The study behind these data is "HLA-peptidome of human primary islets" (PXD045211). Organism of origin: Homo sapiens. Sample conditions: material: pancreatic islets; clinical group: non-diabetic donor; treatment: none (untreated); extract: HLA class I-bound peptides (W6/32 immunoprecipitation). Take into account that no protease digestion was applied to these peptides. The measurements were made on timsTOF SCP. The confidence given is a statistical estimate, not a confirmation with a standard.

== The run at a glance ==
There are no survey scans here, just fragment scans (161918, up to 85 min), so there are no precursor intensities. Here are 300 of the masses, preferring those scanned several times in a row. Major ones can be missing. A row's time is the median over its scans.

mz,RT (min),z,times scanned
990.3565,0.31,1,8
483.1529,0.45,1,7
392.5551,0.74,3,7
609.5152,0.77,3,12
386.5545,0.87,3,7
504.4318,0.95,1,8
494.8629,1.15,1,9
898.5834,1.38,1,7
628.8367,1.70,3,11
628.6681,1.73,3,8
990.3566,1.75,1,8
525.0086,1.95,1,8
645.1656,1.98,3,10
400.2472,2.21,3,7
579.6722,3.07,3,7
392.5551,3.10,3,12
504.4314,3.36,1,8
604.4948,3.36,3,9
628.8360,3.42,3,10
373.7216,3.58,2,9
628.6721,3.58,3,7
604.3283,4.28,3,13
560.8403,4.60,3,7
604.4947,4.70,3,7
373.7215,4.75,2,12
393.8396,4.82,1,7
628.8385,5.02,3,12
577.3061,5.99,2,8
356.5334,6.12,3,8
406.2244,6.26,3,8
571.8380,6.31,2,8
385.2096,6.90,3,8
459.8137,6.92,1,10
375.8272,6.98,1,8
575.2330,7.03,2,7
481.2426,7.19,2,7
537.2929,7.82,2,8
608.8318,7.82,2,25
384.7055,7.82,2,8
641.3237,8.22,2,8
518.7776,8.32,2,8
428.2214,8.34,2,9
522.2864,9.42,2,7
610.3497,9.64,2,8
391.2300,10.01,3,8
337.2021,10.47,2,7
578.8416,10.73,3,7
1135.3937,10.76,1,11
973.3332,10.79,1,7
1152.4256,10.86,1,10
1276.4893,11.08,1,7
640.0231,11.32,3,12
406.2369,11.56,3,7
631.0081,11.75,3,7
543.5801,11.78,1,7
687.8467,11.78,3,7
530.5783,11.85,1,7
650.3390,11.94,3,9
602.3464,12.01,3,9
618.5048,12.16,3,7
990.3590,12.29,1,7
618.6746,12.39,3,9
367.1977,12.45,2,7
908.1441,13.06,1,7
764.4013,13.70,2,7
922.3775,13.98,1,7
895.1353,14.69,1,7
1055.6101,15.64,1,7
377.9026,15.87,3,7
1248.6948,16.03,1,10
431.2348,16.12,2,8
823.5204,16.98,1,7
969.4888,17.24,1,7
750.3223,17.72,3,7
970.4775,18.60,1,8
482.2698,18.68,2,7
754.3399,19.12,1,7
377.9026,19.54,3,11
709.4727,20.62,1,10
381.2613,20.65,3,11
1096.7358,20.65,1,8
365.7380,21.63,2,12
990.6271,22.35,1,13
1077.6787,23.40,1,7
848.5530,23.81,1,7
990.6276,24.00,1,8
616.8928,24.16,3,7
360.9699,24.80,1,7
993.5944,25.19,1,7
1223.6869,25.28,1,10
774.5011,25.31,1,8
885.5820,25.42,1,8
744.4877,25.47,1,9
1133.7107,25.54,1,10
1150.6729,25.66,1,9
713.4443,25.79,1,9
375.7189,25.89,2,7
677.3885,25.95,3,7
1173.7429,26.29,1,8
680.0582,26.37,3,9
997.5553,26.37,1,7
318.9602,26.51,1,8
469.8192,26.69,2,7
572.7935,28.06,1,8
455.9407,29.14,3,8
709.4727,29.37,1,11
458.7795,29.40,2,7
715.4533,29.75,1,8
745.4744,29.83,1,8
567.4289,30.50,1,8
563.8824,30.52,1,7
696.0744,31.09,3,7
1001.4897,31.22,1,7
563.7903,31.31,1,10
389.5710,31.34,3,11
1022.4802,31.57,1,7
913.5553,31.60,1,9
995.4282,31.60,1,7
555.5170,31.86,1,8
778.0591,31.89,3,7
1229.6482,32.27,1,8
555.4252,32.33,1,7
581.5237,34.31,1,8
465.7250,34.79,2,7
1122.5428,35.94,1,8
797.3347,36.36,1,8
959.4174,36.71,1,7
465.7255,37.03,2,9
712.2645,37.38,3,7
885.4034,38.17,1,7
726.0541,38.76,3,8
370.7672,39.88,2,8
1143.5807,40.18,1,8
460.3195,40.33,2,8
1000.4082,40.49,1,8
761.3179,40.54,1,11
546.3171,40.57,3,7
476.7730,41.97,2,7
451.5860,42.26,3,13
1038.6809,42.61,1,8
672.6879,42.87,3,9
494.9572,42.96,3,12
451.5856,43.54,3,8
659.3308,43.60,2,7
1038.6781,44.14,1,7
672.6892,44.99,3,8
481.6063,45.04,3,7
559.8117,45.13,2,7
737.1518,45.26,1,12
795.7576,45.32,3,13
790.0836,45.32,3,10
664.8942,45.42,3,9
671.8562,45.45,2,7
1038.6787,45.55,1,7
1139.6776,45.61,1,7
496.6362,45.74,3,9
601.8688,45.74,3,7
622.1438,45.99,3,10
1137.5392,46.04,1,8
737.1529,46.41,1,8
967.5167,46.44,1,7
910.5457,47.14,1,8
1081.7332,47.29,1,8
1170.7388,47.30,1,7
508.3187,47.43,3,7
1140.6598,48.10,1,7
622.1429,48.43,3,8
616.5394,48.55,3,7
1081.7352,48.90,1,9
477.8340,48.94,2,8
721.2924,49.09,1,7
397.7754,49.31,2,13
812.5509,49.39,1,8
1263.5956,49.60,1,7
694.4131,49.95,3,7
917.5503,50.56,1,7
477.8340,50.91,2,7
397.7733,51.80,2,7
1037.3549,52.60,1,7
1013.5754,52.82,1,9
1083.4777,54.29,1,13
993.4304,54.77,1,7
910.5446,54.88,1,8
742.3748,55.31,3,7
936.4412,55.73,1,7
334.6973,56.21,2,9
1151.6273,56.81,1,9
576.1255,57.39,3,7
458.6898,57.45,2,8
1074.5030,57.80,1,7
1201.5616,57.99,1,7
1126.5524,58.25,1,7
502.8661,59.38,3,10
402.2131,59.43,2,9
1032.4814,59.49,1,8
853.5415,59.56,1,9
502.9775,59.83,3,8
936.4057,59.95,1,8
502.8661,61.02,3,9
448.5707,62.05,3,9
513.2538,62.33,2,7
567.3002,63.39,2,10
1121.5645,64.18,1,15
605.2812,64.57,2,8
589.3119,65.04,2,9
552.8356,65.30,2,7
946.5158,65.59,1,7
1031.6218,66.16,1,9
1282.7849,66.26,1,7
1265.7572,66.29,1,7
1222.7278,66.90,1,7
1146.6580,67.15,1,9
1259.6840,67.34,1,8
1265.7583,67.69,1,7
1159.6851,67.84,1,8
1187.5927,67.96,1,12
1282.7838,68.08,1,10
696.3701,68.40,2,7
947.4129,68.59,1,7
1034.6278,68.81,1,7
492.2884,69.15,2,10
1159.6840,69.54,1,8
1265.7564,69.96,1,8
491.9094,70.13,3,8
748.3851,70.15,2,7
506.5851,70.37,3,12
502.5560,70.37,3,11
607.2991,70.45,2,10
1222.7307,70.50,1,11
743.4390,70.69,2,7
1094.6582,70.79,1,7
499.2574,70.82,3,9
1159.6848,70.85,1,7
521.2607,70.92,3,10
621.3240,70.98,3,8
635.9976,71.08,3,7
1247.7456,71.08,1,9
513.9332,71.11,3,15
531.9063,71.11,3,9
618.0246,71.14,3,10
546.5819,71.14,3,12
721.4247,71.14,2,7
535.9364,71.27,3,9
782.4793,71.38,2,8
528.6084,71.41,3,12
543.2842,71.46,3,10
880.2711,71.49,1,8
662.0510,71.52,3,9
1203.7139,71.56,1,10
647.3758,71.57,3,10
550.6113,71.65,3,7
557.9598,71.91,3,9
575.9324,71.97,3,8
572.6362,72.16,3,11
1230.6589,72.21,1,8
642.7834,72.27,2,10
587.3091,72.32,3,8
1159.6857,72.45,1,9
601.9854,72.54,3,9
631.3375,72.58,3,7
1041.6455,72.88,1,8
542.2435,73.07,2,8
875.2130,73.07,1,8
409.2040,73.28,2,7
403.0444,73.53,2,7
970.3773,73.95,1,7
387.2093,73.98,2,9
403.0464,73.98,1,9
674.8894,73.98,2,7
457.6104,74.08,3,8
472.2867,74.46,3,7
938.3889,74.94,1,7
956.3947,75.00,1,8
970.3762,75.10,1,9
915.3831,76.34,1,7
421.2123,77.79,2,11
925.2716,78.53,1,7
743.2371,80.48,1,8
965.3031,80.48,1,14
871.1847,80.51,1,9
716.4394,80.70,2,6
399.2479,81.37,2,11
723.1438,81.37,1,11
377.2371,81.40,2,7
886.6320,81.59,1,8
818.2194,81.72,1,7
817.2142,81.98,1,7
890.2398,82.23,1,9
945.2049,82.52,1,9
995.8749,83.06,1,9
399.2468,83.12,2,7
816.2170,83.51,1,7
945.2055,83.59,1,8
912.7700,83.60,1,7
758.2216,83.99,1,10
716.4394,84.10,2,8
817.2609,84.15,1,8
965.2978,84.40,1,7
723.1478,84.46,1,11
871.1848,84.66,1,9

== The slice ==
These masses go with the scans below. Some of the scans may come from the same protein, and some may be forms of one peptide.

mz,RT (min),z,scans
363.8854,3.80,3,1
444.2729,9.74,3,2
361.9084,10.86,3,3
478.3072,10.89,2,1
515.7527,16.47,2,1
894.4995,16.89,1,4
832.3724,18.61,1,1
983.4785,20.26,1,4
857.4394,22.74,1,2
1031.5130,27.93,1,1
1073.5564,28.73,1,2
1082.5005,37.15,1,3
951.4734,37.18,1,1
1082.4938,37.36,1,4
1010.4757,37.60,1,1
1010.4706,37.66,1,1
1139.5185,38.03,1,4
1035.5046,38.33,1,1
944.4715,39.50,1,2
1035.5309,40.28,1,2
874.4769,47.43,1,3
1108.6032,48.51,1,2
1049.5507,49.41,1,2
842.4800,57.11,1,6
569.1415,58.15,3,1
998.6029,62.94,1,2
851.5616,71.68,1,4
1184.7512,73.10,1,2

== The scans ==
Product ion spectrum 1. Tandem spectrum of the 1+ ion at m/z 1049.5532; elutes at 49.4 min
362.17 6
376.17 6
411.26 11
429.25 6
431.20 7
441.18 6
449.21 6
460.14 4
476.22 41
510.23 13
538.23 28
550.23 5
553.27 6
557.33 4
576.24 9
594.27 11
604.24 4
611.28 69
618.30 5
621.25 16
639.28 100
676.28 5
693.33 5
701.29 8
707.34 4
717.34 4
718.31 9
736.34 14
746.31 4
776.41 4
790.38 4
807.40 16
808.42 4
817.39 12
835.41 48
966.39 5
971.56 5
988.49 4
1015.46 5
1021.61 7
Annotation:
362.17  b3
411.26  y4
441.18  int YNY
476.22  b4
538.23  int PYNY
611.28  a5
621.25  b5-H2O
639.28  b5
718.31  b6-H2O
736.34  b6
807.40  a7
808.42  a7 iso1
817.39  b7-H2O
835.41  b7
First choice: TPYNYPVPV
Chance of being right: 90%
Also possible: none found
From: NADH dehydrogenase [ubiquinone] 1 alpha subcomplex subunit 3 (NDUFA3, O95167)

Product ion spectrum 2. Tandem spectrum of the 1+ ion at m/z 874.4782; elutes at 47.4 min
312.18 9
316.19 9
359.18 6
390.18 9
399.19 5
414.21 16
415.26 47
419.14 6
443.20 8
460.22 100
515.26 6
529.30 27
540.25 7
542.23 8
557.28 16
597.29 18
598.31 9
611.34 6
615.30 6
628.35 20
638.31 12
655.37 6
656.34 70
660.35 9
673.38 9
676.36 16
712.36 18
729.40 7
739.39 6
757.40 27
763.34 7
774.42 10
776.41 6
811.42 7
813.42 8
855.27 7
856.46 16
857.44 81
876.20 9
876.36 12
Annotation:
415.26  y4
443.20  b4-NH3
460.22  b4
529.30  y5
540.25  b5-NH3
557.28  b5
628.35  a6
656.34  b6
676.36  y6
729.40  a7
739.39  b7-H2O
757.40  b7
856.46  precursor-H2O
857.44  precursor-NH3
First choice: TPFNPVTV
Chance of being right: 98%
Also possible: none found
From: Programmed cell death protein 6 (PDCD6, O75340)

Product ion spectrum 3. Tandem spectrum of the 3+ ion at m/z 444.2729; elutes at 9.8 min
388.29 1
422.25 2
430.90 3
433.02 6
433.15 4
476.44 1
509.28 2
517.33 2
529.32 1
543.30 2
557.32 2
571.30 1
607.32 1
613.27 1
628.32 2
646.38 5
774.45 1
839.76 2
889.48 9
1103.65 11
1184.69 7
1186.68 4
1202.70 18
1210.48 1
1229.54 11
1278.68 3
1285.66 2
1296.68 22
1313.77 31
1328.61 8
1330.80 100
Annotation:
388.29  y3
517.33  y4
557.32  b5
646.38  y5
774.45  y6
1103.65  y9
1184.69  b10
1202.70  y10
1330.80  precursor
First choice: KVSELKEELKK
Chance of being right: 99%
Also possible: none found
From: Heterogeneous nuclear ribonucleoprotein U (HNRNPU, Q00839)

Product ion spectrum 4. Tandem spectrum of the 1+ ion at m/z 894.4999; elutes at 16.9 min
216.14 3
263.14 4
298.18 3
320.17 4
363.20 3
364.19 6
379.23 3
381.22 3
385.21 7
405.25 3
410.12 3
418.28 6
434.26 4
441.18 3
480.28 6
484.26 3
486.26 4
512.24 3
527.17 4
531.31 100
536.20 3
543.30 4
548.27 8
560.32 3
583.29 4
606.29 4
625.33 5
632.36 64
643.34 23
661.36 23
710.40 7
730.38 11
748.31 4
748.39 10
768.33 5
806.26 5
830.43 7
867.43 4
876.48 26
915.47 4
Annotation:
216.14  y2-H2O
298.18  int PSI
364.19  b3
385.21  int PSIS
434.26  y4
531.31  y5
548.27  b5
632.36  y6
643.34  b6-H2O
661.36  b6
730.38  b7-H2O
748.39  b7
876.48  precursor-H2O
First choice: VYTPSISK
Chance of being right: 99%
Also possible: none found
From: Threonylcarbamoyladenosine tRNA methylthiotransferase (CDKAL1, Q5VV42)

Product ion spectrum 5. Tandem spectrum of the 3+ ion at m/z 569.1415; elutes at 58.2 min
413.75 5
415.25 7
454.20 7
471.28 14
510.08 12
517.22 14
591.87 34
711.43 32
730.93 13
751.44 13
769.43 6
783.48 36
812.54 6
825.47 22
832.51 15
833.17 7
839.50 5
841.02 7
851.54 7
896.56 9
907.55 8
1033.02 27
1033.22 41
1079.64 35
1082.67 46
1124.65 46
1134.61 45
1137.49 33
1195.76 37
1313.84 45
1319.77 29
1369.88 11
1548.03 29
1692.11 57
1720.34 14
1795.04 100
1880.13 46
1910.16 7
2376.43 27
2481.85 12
Annotation: no ion series assigned
First choice: unidentified

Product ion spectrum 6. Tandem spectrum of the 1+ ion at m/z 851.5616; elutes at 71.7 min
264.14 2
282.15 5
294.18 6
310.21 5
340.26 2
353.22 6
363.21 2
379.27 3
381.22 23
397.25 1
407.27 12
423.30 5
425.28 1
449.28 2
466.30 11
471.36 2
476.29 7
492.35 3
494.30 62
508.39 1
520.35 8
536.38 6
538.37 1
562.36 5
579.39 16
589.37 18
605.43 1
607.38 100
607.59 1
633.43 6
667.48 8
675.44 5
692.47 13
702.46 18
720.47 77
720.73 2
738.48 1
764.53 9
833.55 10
Annotation:
282.15  b3
294.18  int PPV
310.21  int PVI
340.26  y3-H2O
353.22  a4
363.21  b4-H2O
381.22  b4
407.27  int PPVI
423.30  int PVIL
466.30  a5
471.36  y4
476.29  b5-H2O
494.30  b5
520.35  int PPVIL
536.38  int PVILL
579.39  a6
589.37  b6-H2O
607.38  b6
633.43  int PPVILL
667.48  y6
692.47  a7
702.46  b7-H2O
720.47  b7
764.53  y7
833.55  precursor-H2O
First choice: SPPVILLI
Chance of being right: 99%
Also possible: none found
From: Major prion protein (PRNP, P04156)

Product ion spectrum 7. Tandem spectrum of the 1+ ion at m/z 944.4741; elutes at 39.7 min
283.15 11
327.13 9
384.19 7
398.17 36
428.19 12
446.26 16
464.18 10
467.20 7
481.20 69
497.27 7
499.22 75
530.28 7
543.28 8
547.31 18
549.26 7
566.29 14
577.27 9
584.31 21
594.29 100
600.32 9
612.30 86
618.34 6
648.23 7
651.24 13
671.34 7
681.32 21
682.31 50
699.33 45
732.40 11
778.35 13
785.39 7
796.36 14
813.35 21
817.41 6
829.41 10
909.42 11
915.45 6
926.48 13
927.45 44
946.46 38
Annotation:
327.13  b3
384.19  int PNAT
398.17  b4
446.26  y4
481.20  b5-H2O
497.27  int PNATI
499.22  b5
530.28  y5-NH3
547.31  y5
584.31  a6
594.29  b6-H2O
612.30  b6
618.34  y6
671.34  a7
681.32  b7-H2O
682.31  b7-NH3
699.33  b7
732.40  y7
796.36  b8-NH3
927.45  precursor-NH3
First choice: DPNATISNI
Chance of being right: 99%
Also possible: none found
From: Intraflagellar transport protein 57 homolog (IFT57, Q9NWB7)

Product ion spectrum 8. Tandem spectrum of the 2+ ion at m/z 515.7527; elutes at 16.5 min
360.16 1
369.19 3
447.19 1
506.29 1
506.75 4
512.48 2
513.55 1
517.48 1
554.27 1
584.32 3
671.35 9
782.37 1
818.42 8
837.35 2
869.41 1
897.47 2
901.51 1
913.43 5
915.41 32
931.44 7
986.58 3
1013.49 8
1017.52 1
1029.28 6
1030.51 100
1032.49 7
Annotation:
360.16  b3
369.19  y3
447.19  b4
506.75  precursor-H2O^2
584.32  y5
671.35  y6
818.42  y7
897.47  y8-H2O
1030.51  precursor
First choice: DPFSSKHNV
Chance of being right: 99%
Also possible: none found
From: Structural maintenance of chromosomes protein 3 (SMC3, Q9UQE7)

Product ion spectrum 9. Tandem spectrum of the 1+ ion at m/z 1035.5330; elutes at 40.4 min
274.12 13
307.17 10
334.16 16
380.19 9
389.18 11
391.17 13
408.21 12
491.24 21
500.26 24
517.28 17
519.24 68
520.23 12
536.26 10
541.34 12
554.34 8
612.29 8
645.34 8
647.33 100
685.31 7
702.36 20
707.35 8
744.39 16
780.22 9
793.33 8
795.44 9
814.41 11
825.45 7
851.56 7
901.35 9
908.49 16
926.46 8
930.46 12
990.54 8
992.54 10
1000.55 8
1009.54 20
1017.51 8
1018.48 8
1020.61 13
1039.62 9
Annotation:
274.12  y2-H2O
334.16  b2
389.18  y3
391.17  b3
491.24  a4
500.26  y4-NH3
517.28  y4
519.24  b4
645.34  y5
647.33  b5
685.31  y6-NH3
702.36  y6
744.39  b6
930.46  b7
1017.51  precursor-H2O
1018.48  precursor-NH3
First choice: FWGQKPWS
Chance of being right: 90%
Also possible: none found
From: Heterogeneous nuclear ribonucleoprotein U (HNRNPU, Q00839)

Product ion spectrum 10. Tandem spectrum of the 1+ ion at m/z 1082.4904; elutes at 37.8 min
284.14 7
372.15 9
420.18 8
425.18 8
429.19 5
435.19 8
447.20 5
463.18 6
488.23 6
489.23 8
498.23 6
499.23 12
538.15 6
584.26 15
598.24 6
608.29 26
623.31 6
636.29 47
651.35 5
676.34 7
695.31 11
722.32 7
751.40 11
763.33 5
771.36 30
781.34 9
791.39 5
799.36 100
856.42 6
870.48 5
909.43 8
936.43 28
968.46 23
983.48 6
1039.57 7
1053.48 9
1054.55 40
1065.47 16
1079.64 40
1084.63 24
Annotation:
284.14  b2
429.19  y3-H2O
447.20  y3
499.23  b4
584.26  y4
608.29  a5
636.29  b5
695.31  y5-NH3
771.36  a6
781.34  b6-H2O
799.36  b6
936.43  b7
1065.47  precursor-NH3
First choice: PWSQHYHQ
Chance of being right: 99%
Also possible: none found
From: Heterogeneous nuclear ribonucleoprotein U (HNRNPU, Q00839)

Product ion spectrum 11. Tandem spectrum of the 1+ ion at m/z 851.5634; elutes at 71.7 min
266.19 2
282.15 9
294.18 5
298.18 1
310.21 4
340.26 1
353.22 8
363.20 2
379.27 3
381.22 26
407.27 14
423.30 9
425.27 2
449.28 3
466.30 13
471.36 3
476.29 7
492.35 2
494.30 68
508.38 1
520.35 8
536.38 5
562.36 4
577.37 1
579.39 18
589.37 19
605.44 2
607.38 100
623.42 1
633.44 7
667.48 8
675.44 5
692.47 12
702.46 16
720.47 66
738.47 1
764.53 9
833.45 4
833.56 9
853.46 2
The same precursor as scan 6 and at about the same time. The peaks in common include scan 6's b3, b4, b5, b6, b7, y4, y6 and y7.
Annotation:
282.15  b3
294.18  int PPV
310.21  int PVI
340.26  y3-H2O
353.22  a4
363.20  b4-H2O
381.22  b4
407.27  int PPVI
423.30  int PVIL
466.30  a5
471.36  y4
476.29  b5-H2O
494.30  b5
520.35  int PPVIL
536.38  int PVILL
579.39  a6
589.37  b6-H2O
607.38  b6
633.44  int PPVILL
667.48  y6
692.47  a7
702.46  b7-H2O
720.47  b7
764.53  y7
833.56  precursor-H2O
First choice: SPPVILLI
Chance of being right: 99%
Also possible: none found
From: Major prion protein (PRNP, P04156)

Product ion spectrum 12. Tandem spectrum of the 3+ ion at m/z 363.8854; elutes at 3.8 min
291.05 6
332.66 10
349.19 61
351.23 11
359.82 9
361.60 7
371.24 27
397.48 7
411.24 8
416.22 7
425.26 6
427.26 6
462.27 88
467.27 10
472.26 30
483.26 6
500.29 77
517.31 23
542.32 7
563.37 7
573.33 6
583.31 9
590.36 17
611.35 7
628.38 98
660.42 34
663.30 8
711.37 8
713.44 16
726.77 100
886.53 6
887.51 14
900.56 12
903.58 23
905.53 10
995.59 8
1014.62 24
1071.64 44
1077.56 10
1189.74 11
Annotation:
349.19  y3
371.24  b3
462.27  y4
467.27  y8^2
483.26  b4-NH3
500.29  b4
573.33  y5-NH3
590.36  y5
611.35  b5-NH3
628.38  b5
First choice: RTLEKISSR
Chance of being right: 99%
Also possible: none found
From: Intraflagellar transport protein 57 homolog (IFT57, Q9NWB7)

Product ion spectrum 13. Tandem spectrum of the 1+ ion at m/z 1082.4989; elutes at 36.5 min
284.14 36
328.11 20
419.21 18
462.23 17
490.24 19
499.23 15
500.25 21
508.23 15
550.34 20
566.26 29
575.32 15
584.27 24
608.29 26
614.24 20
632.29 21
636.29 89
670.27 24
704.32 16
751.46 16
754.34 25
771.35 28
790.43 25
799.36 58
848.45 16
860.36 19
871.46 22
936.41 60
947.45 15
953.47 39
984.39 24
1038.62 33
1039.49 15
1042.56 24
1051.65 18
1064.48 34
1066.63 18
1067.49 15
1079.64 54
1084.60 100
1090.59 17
The same precursor as scan 10. The peaks in common include that scan's b2, b4, b5, b6, b7 and y4.
Annotation:
284.14  b2
499.23  b4
584.27  y4
608.29  a5
636.29  b5
771.35  a6
799.36  b6
936.41  b7
1064.48  precursor-H2O
First choice: PWSQHYHQ
Chance of being right: 98%
Also possible: none found
From: Heterogeneous nuclear ribonucleoprotein U (HNRNPU, Q00839)

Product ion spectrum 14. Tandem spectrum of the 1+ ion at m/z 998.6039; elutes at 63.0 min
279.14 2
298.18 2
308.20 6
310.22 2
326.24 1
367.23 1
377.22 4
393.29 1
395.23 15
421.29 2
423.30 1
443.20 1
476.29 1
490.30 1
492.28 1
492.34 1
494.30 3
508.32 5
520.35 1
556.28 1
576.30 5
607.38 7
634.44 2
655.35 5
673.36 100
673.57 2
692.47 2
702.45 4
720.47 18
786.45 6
Annotation:
279.14  y2
298.18  int PLS
308.20  int LPP
326.24  b3
395.23  int PPLS
421.29  int ILPP
423.30  b4
492.28  int PPLSP
520.35  b5
576.30  y5
655.35  y6-H2O
673.36  y6
692.47  a7
702.45  b7-H2O
720.47  b7
786.45  y7
First choice: VILPPLSPY
Chance of being right: 99%
Also possible: none found
From: NADH dehydrogenase [ubiquinone] 1 alpha subcomplex subunit 3 (NDUFA3, O95167)

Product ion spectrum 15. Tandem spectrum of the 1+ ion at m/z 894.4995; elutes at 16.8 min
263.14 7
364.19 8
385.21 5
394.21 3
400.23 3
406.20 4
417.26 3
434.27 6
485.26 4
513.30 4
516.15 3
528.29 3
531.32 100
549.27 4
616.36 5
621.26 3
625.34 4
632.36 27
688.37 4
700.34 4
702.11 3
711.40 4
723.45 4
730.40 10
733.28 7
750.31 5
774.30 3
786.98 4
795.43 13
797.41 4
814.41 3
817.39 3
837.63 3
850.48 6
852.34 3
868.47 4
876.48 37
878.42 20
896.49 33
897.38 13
Same precursor as scan 4 and at about the same time. Recurring here: scan 4's b3, y4 and y5.
Annotation:
263.14  b2
364.19  b3
385.21  int PSIS
434.27  y4
513.30  y5-H2O
531.32  y5
795.43  y7
876.48  precursor-H2O
First choice: VYTPSISK
Chance of being right: 99%
Also possible: none found
From: Threonylcarbamoyladenosine tRNA methylthiotransferase (CDKAL1, Q5VV42)

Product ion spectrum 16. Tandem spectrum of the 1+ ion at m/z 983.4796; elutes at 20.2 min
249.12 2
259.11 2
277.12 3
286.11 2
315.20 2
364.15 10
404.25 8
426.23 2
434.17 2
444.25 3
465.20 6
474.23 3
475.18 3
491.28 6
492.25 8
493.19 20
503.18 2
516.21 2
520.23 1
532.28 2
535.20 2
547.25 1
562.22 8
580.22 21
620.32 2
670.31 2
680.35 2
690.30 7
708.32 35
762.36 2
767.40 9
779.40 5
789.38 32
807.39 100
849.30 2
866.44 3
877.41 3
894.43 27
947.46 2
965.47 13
Annotation:
259.11  int EF-H2O
277.12  int EF
315.20  int SKV
364.15  b3
404.25  y4
444.25  int ESKV
465.20  a4
475.18  b4-H2O
491.28  y5
492.25  int FESK
493.19  b4
562.22  b5-H2O
580.22  b5
620.32  y6
690.30  b6-H2O
708.32  b6
767.40  y7
779.40  a7
789.38  b7-H2O
807.39  b7
866.44  a8
877.41  b8-NH3
894.43  b8
965.47  precursor-H2O
First choice: SEFESKVSA
Chance of being right: 99%
Also possible: none found
From: SUN domain-containing ossification factor (SUCO, Q9UBS9)

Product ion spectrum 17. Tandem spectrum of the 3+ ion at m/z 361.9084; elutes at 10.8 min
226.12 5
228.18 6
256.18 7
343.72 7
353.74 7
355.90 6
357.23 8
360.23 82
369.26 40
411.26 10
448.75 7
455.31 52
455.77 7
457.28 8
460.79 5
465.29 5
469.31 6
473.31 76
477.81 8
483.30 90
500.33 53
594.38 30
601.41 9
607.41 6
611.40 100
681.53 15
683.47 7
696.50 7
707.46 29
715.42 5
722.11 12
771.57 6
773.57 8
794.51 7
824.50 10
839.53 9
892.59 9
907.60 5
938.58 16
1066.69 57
Annotation:
228.18  a2
256.18  b2
353.74  b6-H2O^2
355.90  precursor-H2O^3
360.23  y4
369.26  b3
411.26  b8-NH3^2
455.31  a4
460.79  b9-NH3^2
465.29  b4-H2O
469.31  b9^2
473.31  y5
483.30  b4
594.38  b5-NH3
601.41  y6
611.40  b5
707.46  b6-NH3
First choice: RVLNKLGGVK
Chance of being right: 99%
Also possible: none found
From: Copper transport protein ATOX1 (ATOX1, O00244)

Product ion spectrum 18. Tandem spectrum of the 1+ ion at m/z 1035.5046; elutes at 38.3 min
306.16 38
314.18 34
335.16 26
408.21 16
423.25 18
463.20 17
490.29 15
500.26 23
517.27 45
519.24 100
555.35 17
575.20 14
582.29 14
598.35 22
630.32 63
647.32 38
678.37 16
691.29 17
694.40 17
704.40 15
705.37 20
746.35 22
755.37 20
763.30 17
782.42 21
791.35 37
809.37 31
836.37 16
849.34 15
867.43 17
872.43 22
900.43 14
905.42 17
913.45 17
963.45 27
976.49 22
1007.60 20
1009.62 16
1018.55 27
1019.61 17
Same precursor as scan 9, but 2 min earlier. Shared peaks include scan 9's b4, b5 and y4.
Annotation:
306.16  a2
314.18  int GQK
500.26  y4-NH3
517.27  y4
519.24  b4
630.32  b5-NH3
647.32  b5
913.45  b7-NH3
First choice: FWGQKPWS
Chance of being right: 90%
Also possible: none found
From: Heterogeneous nuclear ribonucleoprotein U (HNRNPU, Q00839)

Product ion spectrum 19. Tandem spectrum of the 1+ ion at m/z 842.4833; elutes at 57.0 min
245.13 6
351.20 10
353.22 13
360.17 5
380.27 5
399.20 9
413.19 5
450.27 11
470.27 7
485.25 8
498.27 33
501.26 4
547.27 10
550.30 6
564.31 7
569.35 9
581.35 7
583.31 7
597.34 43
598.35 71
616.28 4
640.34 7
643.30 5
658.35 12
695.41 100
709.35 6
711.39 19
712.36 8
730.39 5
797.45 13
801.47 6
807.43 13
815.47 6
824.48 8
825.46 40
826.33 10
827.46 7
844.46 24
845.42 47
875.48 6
Annotation:
245.13  b2
351.20  int PPGV
353.22  int PGVV
399.20  b4
450.27  int PPGVV
470.27  a5
498.27  b5
564.31  int PPGVVN
569.35  a6
597.34  b6
598.35  y6
695.41  y7
711.39  b7
824.48  precursor-H2O
825.46  precursor-NH3
First choice: FPPGVVNI
Chance of being right: 99%
Also possible: none found
From: Retinaldehyde dehydrogenase 3 (ALDH1A3, P47895) (or a close relative)

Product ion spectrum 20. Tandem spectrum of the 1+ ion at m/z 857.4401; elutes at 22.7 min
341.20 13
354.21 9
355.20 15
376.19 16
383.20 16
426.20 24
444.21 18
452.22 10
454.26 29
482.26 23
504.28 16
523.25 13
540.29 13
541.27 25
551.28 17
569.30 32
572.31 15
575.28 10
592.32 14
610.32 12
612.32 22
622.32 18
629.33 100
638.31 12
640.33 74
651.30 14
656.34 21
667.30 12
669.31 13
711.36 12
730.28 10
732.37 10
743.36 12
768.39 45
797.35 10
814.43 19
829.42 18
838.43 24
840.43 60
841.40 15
Annotation:
355.20  a4
376.19  y4
383.20  b4
482.26  b5
551.28  b6-H2O
569.30  b6
572.31  y6
622.32  b7-H2O
629.33  y7
640.33  b7
768.39  b8
840.43  precursor-NH3
First choice: VEGPVSAQA
Chance of being right: 99%
Also possible: none found
From: Angiomotin-like protein 2 (AMOTL2, Q9Y2J4)

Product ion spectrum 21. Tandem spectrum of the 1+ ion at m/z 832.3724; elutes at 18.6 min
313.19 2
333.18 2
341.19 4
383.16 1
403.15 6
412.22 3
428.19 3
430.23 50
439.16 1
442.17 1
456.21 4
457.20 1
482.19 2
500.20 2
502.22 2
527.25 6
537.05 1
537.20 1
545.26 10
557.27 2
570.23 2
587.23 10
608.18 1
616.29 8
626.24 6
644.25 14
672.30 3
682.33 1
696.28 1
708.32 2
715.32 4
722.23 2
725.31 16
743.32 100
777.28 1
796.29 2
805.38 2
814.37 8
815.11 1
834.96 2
Annotation:
333.18  y4
341.19  int PSGV
403.15  b4
412.22  y5-H2O
430.23  y5
482.19  b5-H2O
500.20  b5
527.25  y6-H2O
545.26  y6
587.23  b6
616.29  y7
626.24  b7-H2O
644.25  b7
715.32  a8
725.31  b8-H2O
743.32  b8
814.37  precursor-H2O
First choice: SEADPSGVA
Chance of being right: 99%
Also possible: none found
From: Apoptosis regulatory protein Siva (SIVA1, O15304)

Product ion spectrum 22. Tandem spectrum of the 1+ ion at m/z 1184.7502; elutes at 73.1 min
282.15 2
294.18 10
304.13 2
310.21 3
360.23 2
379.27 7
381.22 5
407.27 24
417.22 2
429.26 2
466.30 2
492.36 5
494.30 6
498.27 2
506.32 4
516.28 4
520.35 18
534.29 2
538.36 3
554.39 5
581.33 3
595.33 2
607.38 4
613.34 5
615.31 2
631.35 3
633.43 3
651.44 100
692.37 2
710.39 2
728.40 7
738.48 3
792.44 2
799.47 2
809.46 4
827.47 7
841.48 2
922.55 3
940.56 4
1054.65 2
Annotation:
294.18  int PPV
310.21  int PVI
360.23  b3
381.22  int SPPV
407.27  int PPVI
516.28  b5-H2O
520.35  int PPVIL
534.29  b5
554.39  y5
613.34  b6-H2O
631.35  b6
651.44  y6
710.39  b7-H2O
728.40  b7
738.48  y7
799.47  a8
809.46  b8-H2O
827.47  b8
922.55  b9-H2O
940.56  b9
First choice: VLFSSPPVILL
Chance of being right: 99%
Also possible: none found
From: Major prion protein (PRNP, P04156)

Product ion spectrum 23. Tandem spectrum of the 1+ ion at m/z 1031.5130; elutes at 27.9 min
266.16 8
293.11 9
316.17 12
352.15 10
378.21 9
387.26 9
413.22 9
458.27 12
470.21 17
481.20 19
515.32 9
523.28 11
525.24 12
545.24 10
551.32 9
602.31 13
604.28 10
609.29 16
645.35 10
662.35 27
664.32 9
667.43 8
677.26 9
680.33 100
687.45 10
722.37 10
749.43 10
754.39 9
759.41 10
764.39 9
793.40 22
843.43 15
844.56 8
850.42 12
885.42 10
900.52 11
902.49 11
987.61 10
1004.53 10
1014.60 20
Annotation:
293.11  int YE
352.15  b3
481.20  b4
551.32  y5
609.29  b5
662.35  y6-H2O
680.33  b6
793.40  b7
843.43  y7
850.42  b8
First choice: STYEKALGY
Chance of being right: 99%
Also possible: none found
From: Regulator of microtubule dynamics protein 1 (RMDN1, Q96DB5)

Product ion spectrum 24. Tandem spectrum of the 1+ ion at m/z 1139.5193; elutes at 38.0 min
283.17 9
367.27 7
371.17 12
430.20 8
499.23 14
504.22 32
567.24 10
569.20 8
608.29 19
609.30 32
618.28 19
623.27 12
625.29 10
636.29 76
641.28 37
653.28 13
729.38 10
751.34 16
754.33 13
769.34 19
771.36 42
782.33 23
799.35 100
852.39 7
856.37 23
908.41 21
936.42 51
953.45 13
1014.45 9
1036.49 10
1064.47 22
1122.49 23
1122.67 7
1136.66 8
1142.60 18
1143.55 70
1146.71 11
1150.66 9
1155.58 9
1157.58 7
Relative to scan 13, this peptide measures about 57.02 Da heavier. Shared peaks include that scan's b4, b5, b6 and b7. Shifted by that mass: that scan's y4 to 641.28 (y5 here).
Annotation:
371.17  b3
499.23  b4
504.22  y4
608.29  a5
618.28  b5-H2O
636.29  b5
641.28  y5
769.34  y6
771.36  a6
782.33  b6-NH3
799.35  b6
856.37  y7
908.41  a7
936.42  b7
1036.49  a8
1064.47  b8
1122.49  precursor-NH3
First choice: PWSQHYHQG
Chance of being right: 99%
Also possible: none found
From: Heterogeneous nuclear ribonucleoprotein U (HNRNPU, Q00839)

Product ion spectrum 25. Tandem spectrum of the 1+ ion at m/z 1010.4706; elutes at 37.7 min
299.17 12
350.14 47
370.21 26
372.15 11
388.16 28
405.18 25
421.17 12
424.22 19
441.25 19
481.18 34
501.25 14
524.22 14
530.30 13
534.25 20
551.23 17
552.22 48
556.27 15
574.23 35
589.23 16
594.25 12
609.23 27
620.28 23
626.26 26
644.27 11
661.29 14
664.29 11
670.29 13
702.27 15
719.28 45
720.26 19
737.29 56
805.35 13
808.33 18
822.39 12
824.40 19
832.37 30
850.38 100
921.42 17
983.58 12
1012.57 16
Annotation:
299.17  int GQL
350.14  b3
370.21  int AGQL
388.16  int MAGQ
481.18  b4
524.22  a5
530.30  y6
552.22  b5
609.23  b6
719.28  b7-H2O
720.26  b7-NH3
737.29  b7
822.39  a8
824.40  y8
832.37  b8-H2O
850.38  b8
921.42  b9
First choice: GEYMAGQLAA
Chance of being right: 99%
Also possible: none found
From: Threonylcarbamoyladenosine tRNA methylthiotransferase (CDKAL1, Q5VV42)

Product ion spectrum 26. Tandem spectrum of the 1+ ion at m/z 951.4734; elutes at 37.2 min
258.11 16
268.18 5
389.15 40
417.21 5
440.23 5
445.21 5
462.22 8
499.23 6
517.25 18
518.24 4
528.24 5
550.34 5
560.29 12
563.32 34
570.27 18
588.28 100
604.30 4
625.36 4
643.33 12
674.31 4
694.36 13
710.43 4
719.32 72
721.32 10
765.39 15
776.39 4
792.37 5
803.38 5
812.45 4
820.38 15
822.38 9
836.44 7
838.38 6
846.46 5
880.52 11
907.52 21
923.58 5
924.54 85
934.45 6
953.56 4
Annotation:
258.11  b3
389.15  b4
417.21  y4-H2O
462.22  int MKAM
499.23  b5-H2O
517.25  b5
518.24  b5 iso1
560.29  a6
563.32  y5
570.27  b6-H2O
588.28  b6
694.36  y6
719.32  b7
792.37  a8
820.38  b8
836.44  y8
934.45  precursor-NH3
First choice: DAAMKAMTI
Chance of being right: 99%
Also possible: none found
From: Double-stranded RNA-specific adenosine deaminase (ADAR, P55265)

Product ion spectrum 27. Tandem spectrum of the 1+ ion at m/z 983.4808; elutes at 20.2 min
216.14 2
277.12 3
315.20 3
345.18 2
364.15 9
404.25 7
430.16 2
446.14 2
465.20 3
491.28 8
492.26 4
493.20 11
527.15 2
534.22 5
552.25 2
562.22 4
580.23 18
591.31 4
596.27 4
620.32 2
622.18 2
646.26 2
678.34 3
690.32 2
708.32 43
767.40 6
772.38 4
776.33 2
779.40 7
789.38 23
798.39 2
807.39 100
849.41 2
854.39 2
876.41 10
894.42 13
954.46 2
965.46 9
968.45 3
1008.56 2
Same precursor as scan 16 and at about the same time. Recurring here: that scan's b5, b6, b7, b8, y4, y5, y6 and y7.
Annotation:
216.14  int SK
277.12  int EF
315.20  int SKV
345.18  int ESK
364.15  b3
404.25  y4
465.20  a4
491.28  y5
493.20  b4
562.22  b5-H2O
580.23  b5
620.32  y6
690.32  b6-H2O
708.32  b6
767.40  y7
779.40  a7
789.38  b7-H2O
807.39  b7
876.41  b8-H2O
894.42  b8
965.46  precursor-H2O
First choice: SEFESKVSA
Chance of being right: 99%
Also possible: none found
From: SUN domain-containing ossification factor (SUCO, Q9UBS9)

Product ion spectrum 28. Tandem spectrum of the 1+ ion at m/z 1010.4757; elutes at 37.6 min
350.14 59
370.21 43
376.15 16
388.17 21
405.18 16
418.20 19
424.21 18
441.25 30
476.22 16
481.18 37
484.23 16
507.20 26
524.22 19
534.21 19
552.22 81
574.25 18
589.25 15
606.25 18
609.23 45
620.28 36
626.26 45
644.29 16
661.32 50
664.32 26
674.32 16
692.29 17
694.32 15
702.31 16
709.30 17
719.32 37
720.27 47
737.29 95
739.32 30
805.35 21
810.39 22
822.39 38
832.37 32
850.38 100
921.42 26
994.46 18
The same precursor as scan 25 and at about the same time. Shared peaks include that scan's b3, b4, b5, b6, b7, b8 and b9.
Annotation:
350.14  b3
370.21  int AGQL
388.17  int MAGQ
481.18  b4
524.22  a5
534.21  b5-H2O
552.22  b5
609.23  b6
709.30  a7
720.27  b7-NH3
737.29  b7
822.39  a8
832.37  b8-H2O
850.38  b8
921.42  b9
First choice: GEYMAGQLAA
Chance of being right: 99%
Also possible: none found
From: Threonylcarbamoyladenosine tRNA methylthiotransferase (CDKAL1, Q5VV42)

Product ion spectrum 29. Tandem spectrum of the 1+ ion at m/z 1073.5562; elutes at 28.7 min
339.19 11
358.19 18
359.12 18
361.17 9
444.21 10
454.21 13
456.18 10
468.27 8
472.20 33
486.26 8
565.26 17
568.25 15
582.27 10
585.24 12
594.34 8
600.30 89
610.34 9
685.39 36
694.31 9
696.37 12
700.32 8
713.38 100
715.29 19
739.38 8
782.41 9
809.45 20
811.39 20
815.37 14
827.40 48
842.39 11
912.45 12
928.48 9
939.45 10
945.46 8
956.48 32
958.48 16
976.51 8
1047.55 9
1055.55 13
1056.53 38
Annotation:
359.12  int DQD
361.17  y3
472.20  int LDQD
582.27  b5-H2O
600.30  b5
685.39  a6
696.37  b6-NH3
700.32  y6-NH3
713.38  b6
809.45  b7-H2O
815.37  y7-NH3
827.40  b7
928.48  a8
939.45  b8-NH3
945.46  y8
956.48  b8
1055.55  precursor-H2O
1056.53  precursor-NH3
First choice: KLDQDLNEV
Chance of being right: 98%
Also possible: none found
From: Structural maintenance of chromosomes protein 3 (SMC3, Q9UQE7)

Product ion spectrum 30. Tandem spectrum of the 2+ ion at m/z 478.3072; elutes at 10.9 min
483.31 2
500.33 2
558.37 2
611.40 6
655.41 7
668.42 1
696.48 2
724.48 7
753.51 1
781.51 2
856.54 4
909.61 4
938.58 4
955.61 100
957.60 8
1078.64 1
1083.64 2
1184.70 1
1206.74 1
Annotation:
483.31  b4
611.40  b5
696.48  a6
724.48  b6
753.51  a7
781.51  b7
955.61  precursor
First choice: RVLNKLGGV
Chance of being right: 90%
Also possible: none found
From: Copper transport protein ATOX1 (ATOX1, O00244)

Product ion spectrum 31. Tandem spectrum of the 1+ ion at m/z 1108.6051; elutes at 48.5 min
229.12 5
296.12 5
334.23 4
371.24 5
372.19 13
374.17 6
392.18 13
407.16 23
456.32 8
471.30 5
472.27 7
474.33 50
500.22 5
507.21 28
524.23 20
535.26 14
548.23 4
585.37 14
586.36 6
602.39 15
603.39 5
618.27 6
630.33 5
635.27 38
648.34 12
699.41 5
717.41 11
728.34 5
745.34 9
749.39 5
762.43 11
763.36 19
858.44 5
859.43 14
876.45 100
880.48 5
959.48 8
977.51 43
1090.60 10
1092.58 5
Annotation:
229.12  b2
372.19  int DQK
392.18  b3
407.16  int YDQ
456.32  y4-H2O
471.30  int QKLT
474.33  y4
507.21  b4
535.26  int YDQK
585.37  y5-NH3
602.39  y5
603.39  y5 iso1
635.27  b5
699.41  y6-H2O
717.41  y6
745.34  b6-H2O
763.36  b6
858.44  b7-H2O
859.43  b7-NH3
876.45  b7
880.48  y7
959.48  b8-H2O
977.51  b8
1090.60  precursor-H2O
First choice: DIYDQKLTL
Chance of being right: 99%
Also possible: none found
From: Calponin-3 (CNN3, Q15417)

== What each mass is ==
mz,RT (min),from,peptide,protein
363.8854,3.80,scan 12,RTLEKISSR,IFT57
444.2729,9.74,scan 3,KVSELKEELKK,HNRNPU
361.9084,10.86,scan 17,RVLNKLGGVK,ATOX1
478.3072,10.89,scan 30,RVLNKLGGV,ATOX1
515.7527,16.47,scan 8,DPFSSKHNV,SMC3
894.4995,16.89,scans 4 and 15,VYTPSISK,CDKAL1
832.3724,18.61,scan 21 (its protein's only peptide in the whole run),SEADPSGVA,SIVA1 (rests on one peptide)
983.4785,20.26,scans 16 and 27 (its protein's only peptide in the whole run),SEFESKVSA,SUCO (rests on one peptide)
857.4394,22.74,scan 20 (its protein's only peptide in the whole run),VEGPVSAQA,AMOTL2 (rests on one peptide)
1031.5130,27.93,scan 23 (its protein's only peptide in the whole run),STYEKALGY,RMDN1 (rests on one peptide)
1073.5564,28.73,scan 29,KLDQDLNEV,SMC3
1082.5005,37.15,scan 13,PWSQHYHQ,HNRNPU
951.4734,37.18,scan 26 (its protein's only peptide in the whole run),DAAMKAMTI,ADAR (rests on one peptide)
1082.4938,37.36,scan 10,PWSQHYHQ,HNRNPU
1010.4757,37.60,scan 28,GEYMAGQLAA,CDKAL1
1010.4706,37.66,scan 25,GEYMAGQLAA,CDKAL1
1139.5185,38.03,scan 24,PWSQHYHQG,HNRNPU
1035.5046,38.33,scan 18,FWGQKPWS,HNRNPU
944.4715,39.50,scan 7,DPNATISNI,IFT57
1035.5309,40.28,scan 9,FWGQKPWS,HNRNPU
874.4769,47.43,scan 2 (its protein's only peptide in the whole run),TPFNPVTV,PDCD6 (rests on one peptide)
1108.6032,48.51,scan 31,DIYDQKLTL,CNN3
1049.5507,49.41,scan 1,TPYNYPVPV,NDUFA3
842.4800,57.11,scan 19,FPPGVVNI,ALDH1A3 (or a close relative)
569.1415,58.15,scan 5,no label,-
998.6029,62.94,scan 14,VILPPLSPY,NDUFA3
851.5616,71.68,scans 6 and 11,SPPVILLI,PRNP
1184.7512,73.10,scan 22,VLFSSPPVILL,PRNP

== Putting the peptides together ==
- Scans 1 and 14: 2 peptides of NADH dehydrogenase [ubiquinone] 1 alpha subcomplex subunit 3 (NDUFA3, O95167). These scans cover residues 30-38 and 49-57 of its 84 residues.
- Scans 3, 9, 10, 13, 18 and 24: 4 peptides of Heterogeneous nuclear ribonucleoprotein U (HNRNPU, Q00839). These scans cover residues 12-22 and 810-823 of its 825 residues.
- Scans 4, 15, 25 and 28: 2 peptides of Threonylcarbamoyladenosine tRNA methylthiotransferase (CDKAL1, Q5VV42). These scans cover residues 80-89 and 497-504 of its 579 residues.
- Scans 6, 11 and 22: 2 peptides of Major prion protein (PRNP, P04156). These scans cover residues 233-244 of its 253 residues.
- Scans 7 and 12: 2 peptides of Intraflagellar transport protein 57 homolog (IFT57, Q9NWB7). These scans cover residues 110-118 and 295-303 of its 429 residues.
- Scans 8 and 29: 2 peptides of Structural maintenance of chromosomes protein 3 (SMC3, Q9UQE7). These scans cover residues 21-29 and 436-444 of its 1217 residues.
- Scans 17 and 30: 2 peptides of Copper transport protein ATOX1 (ATOX1, O00244). These scans cover residues 21-30 of its 68 residues.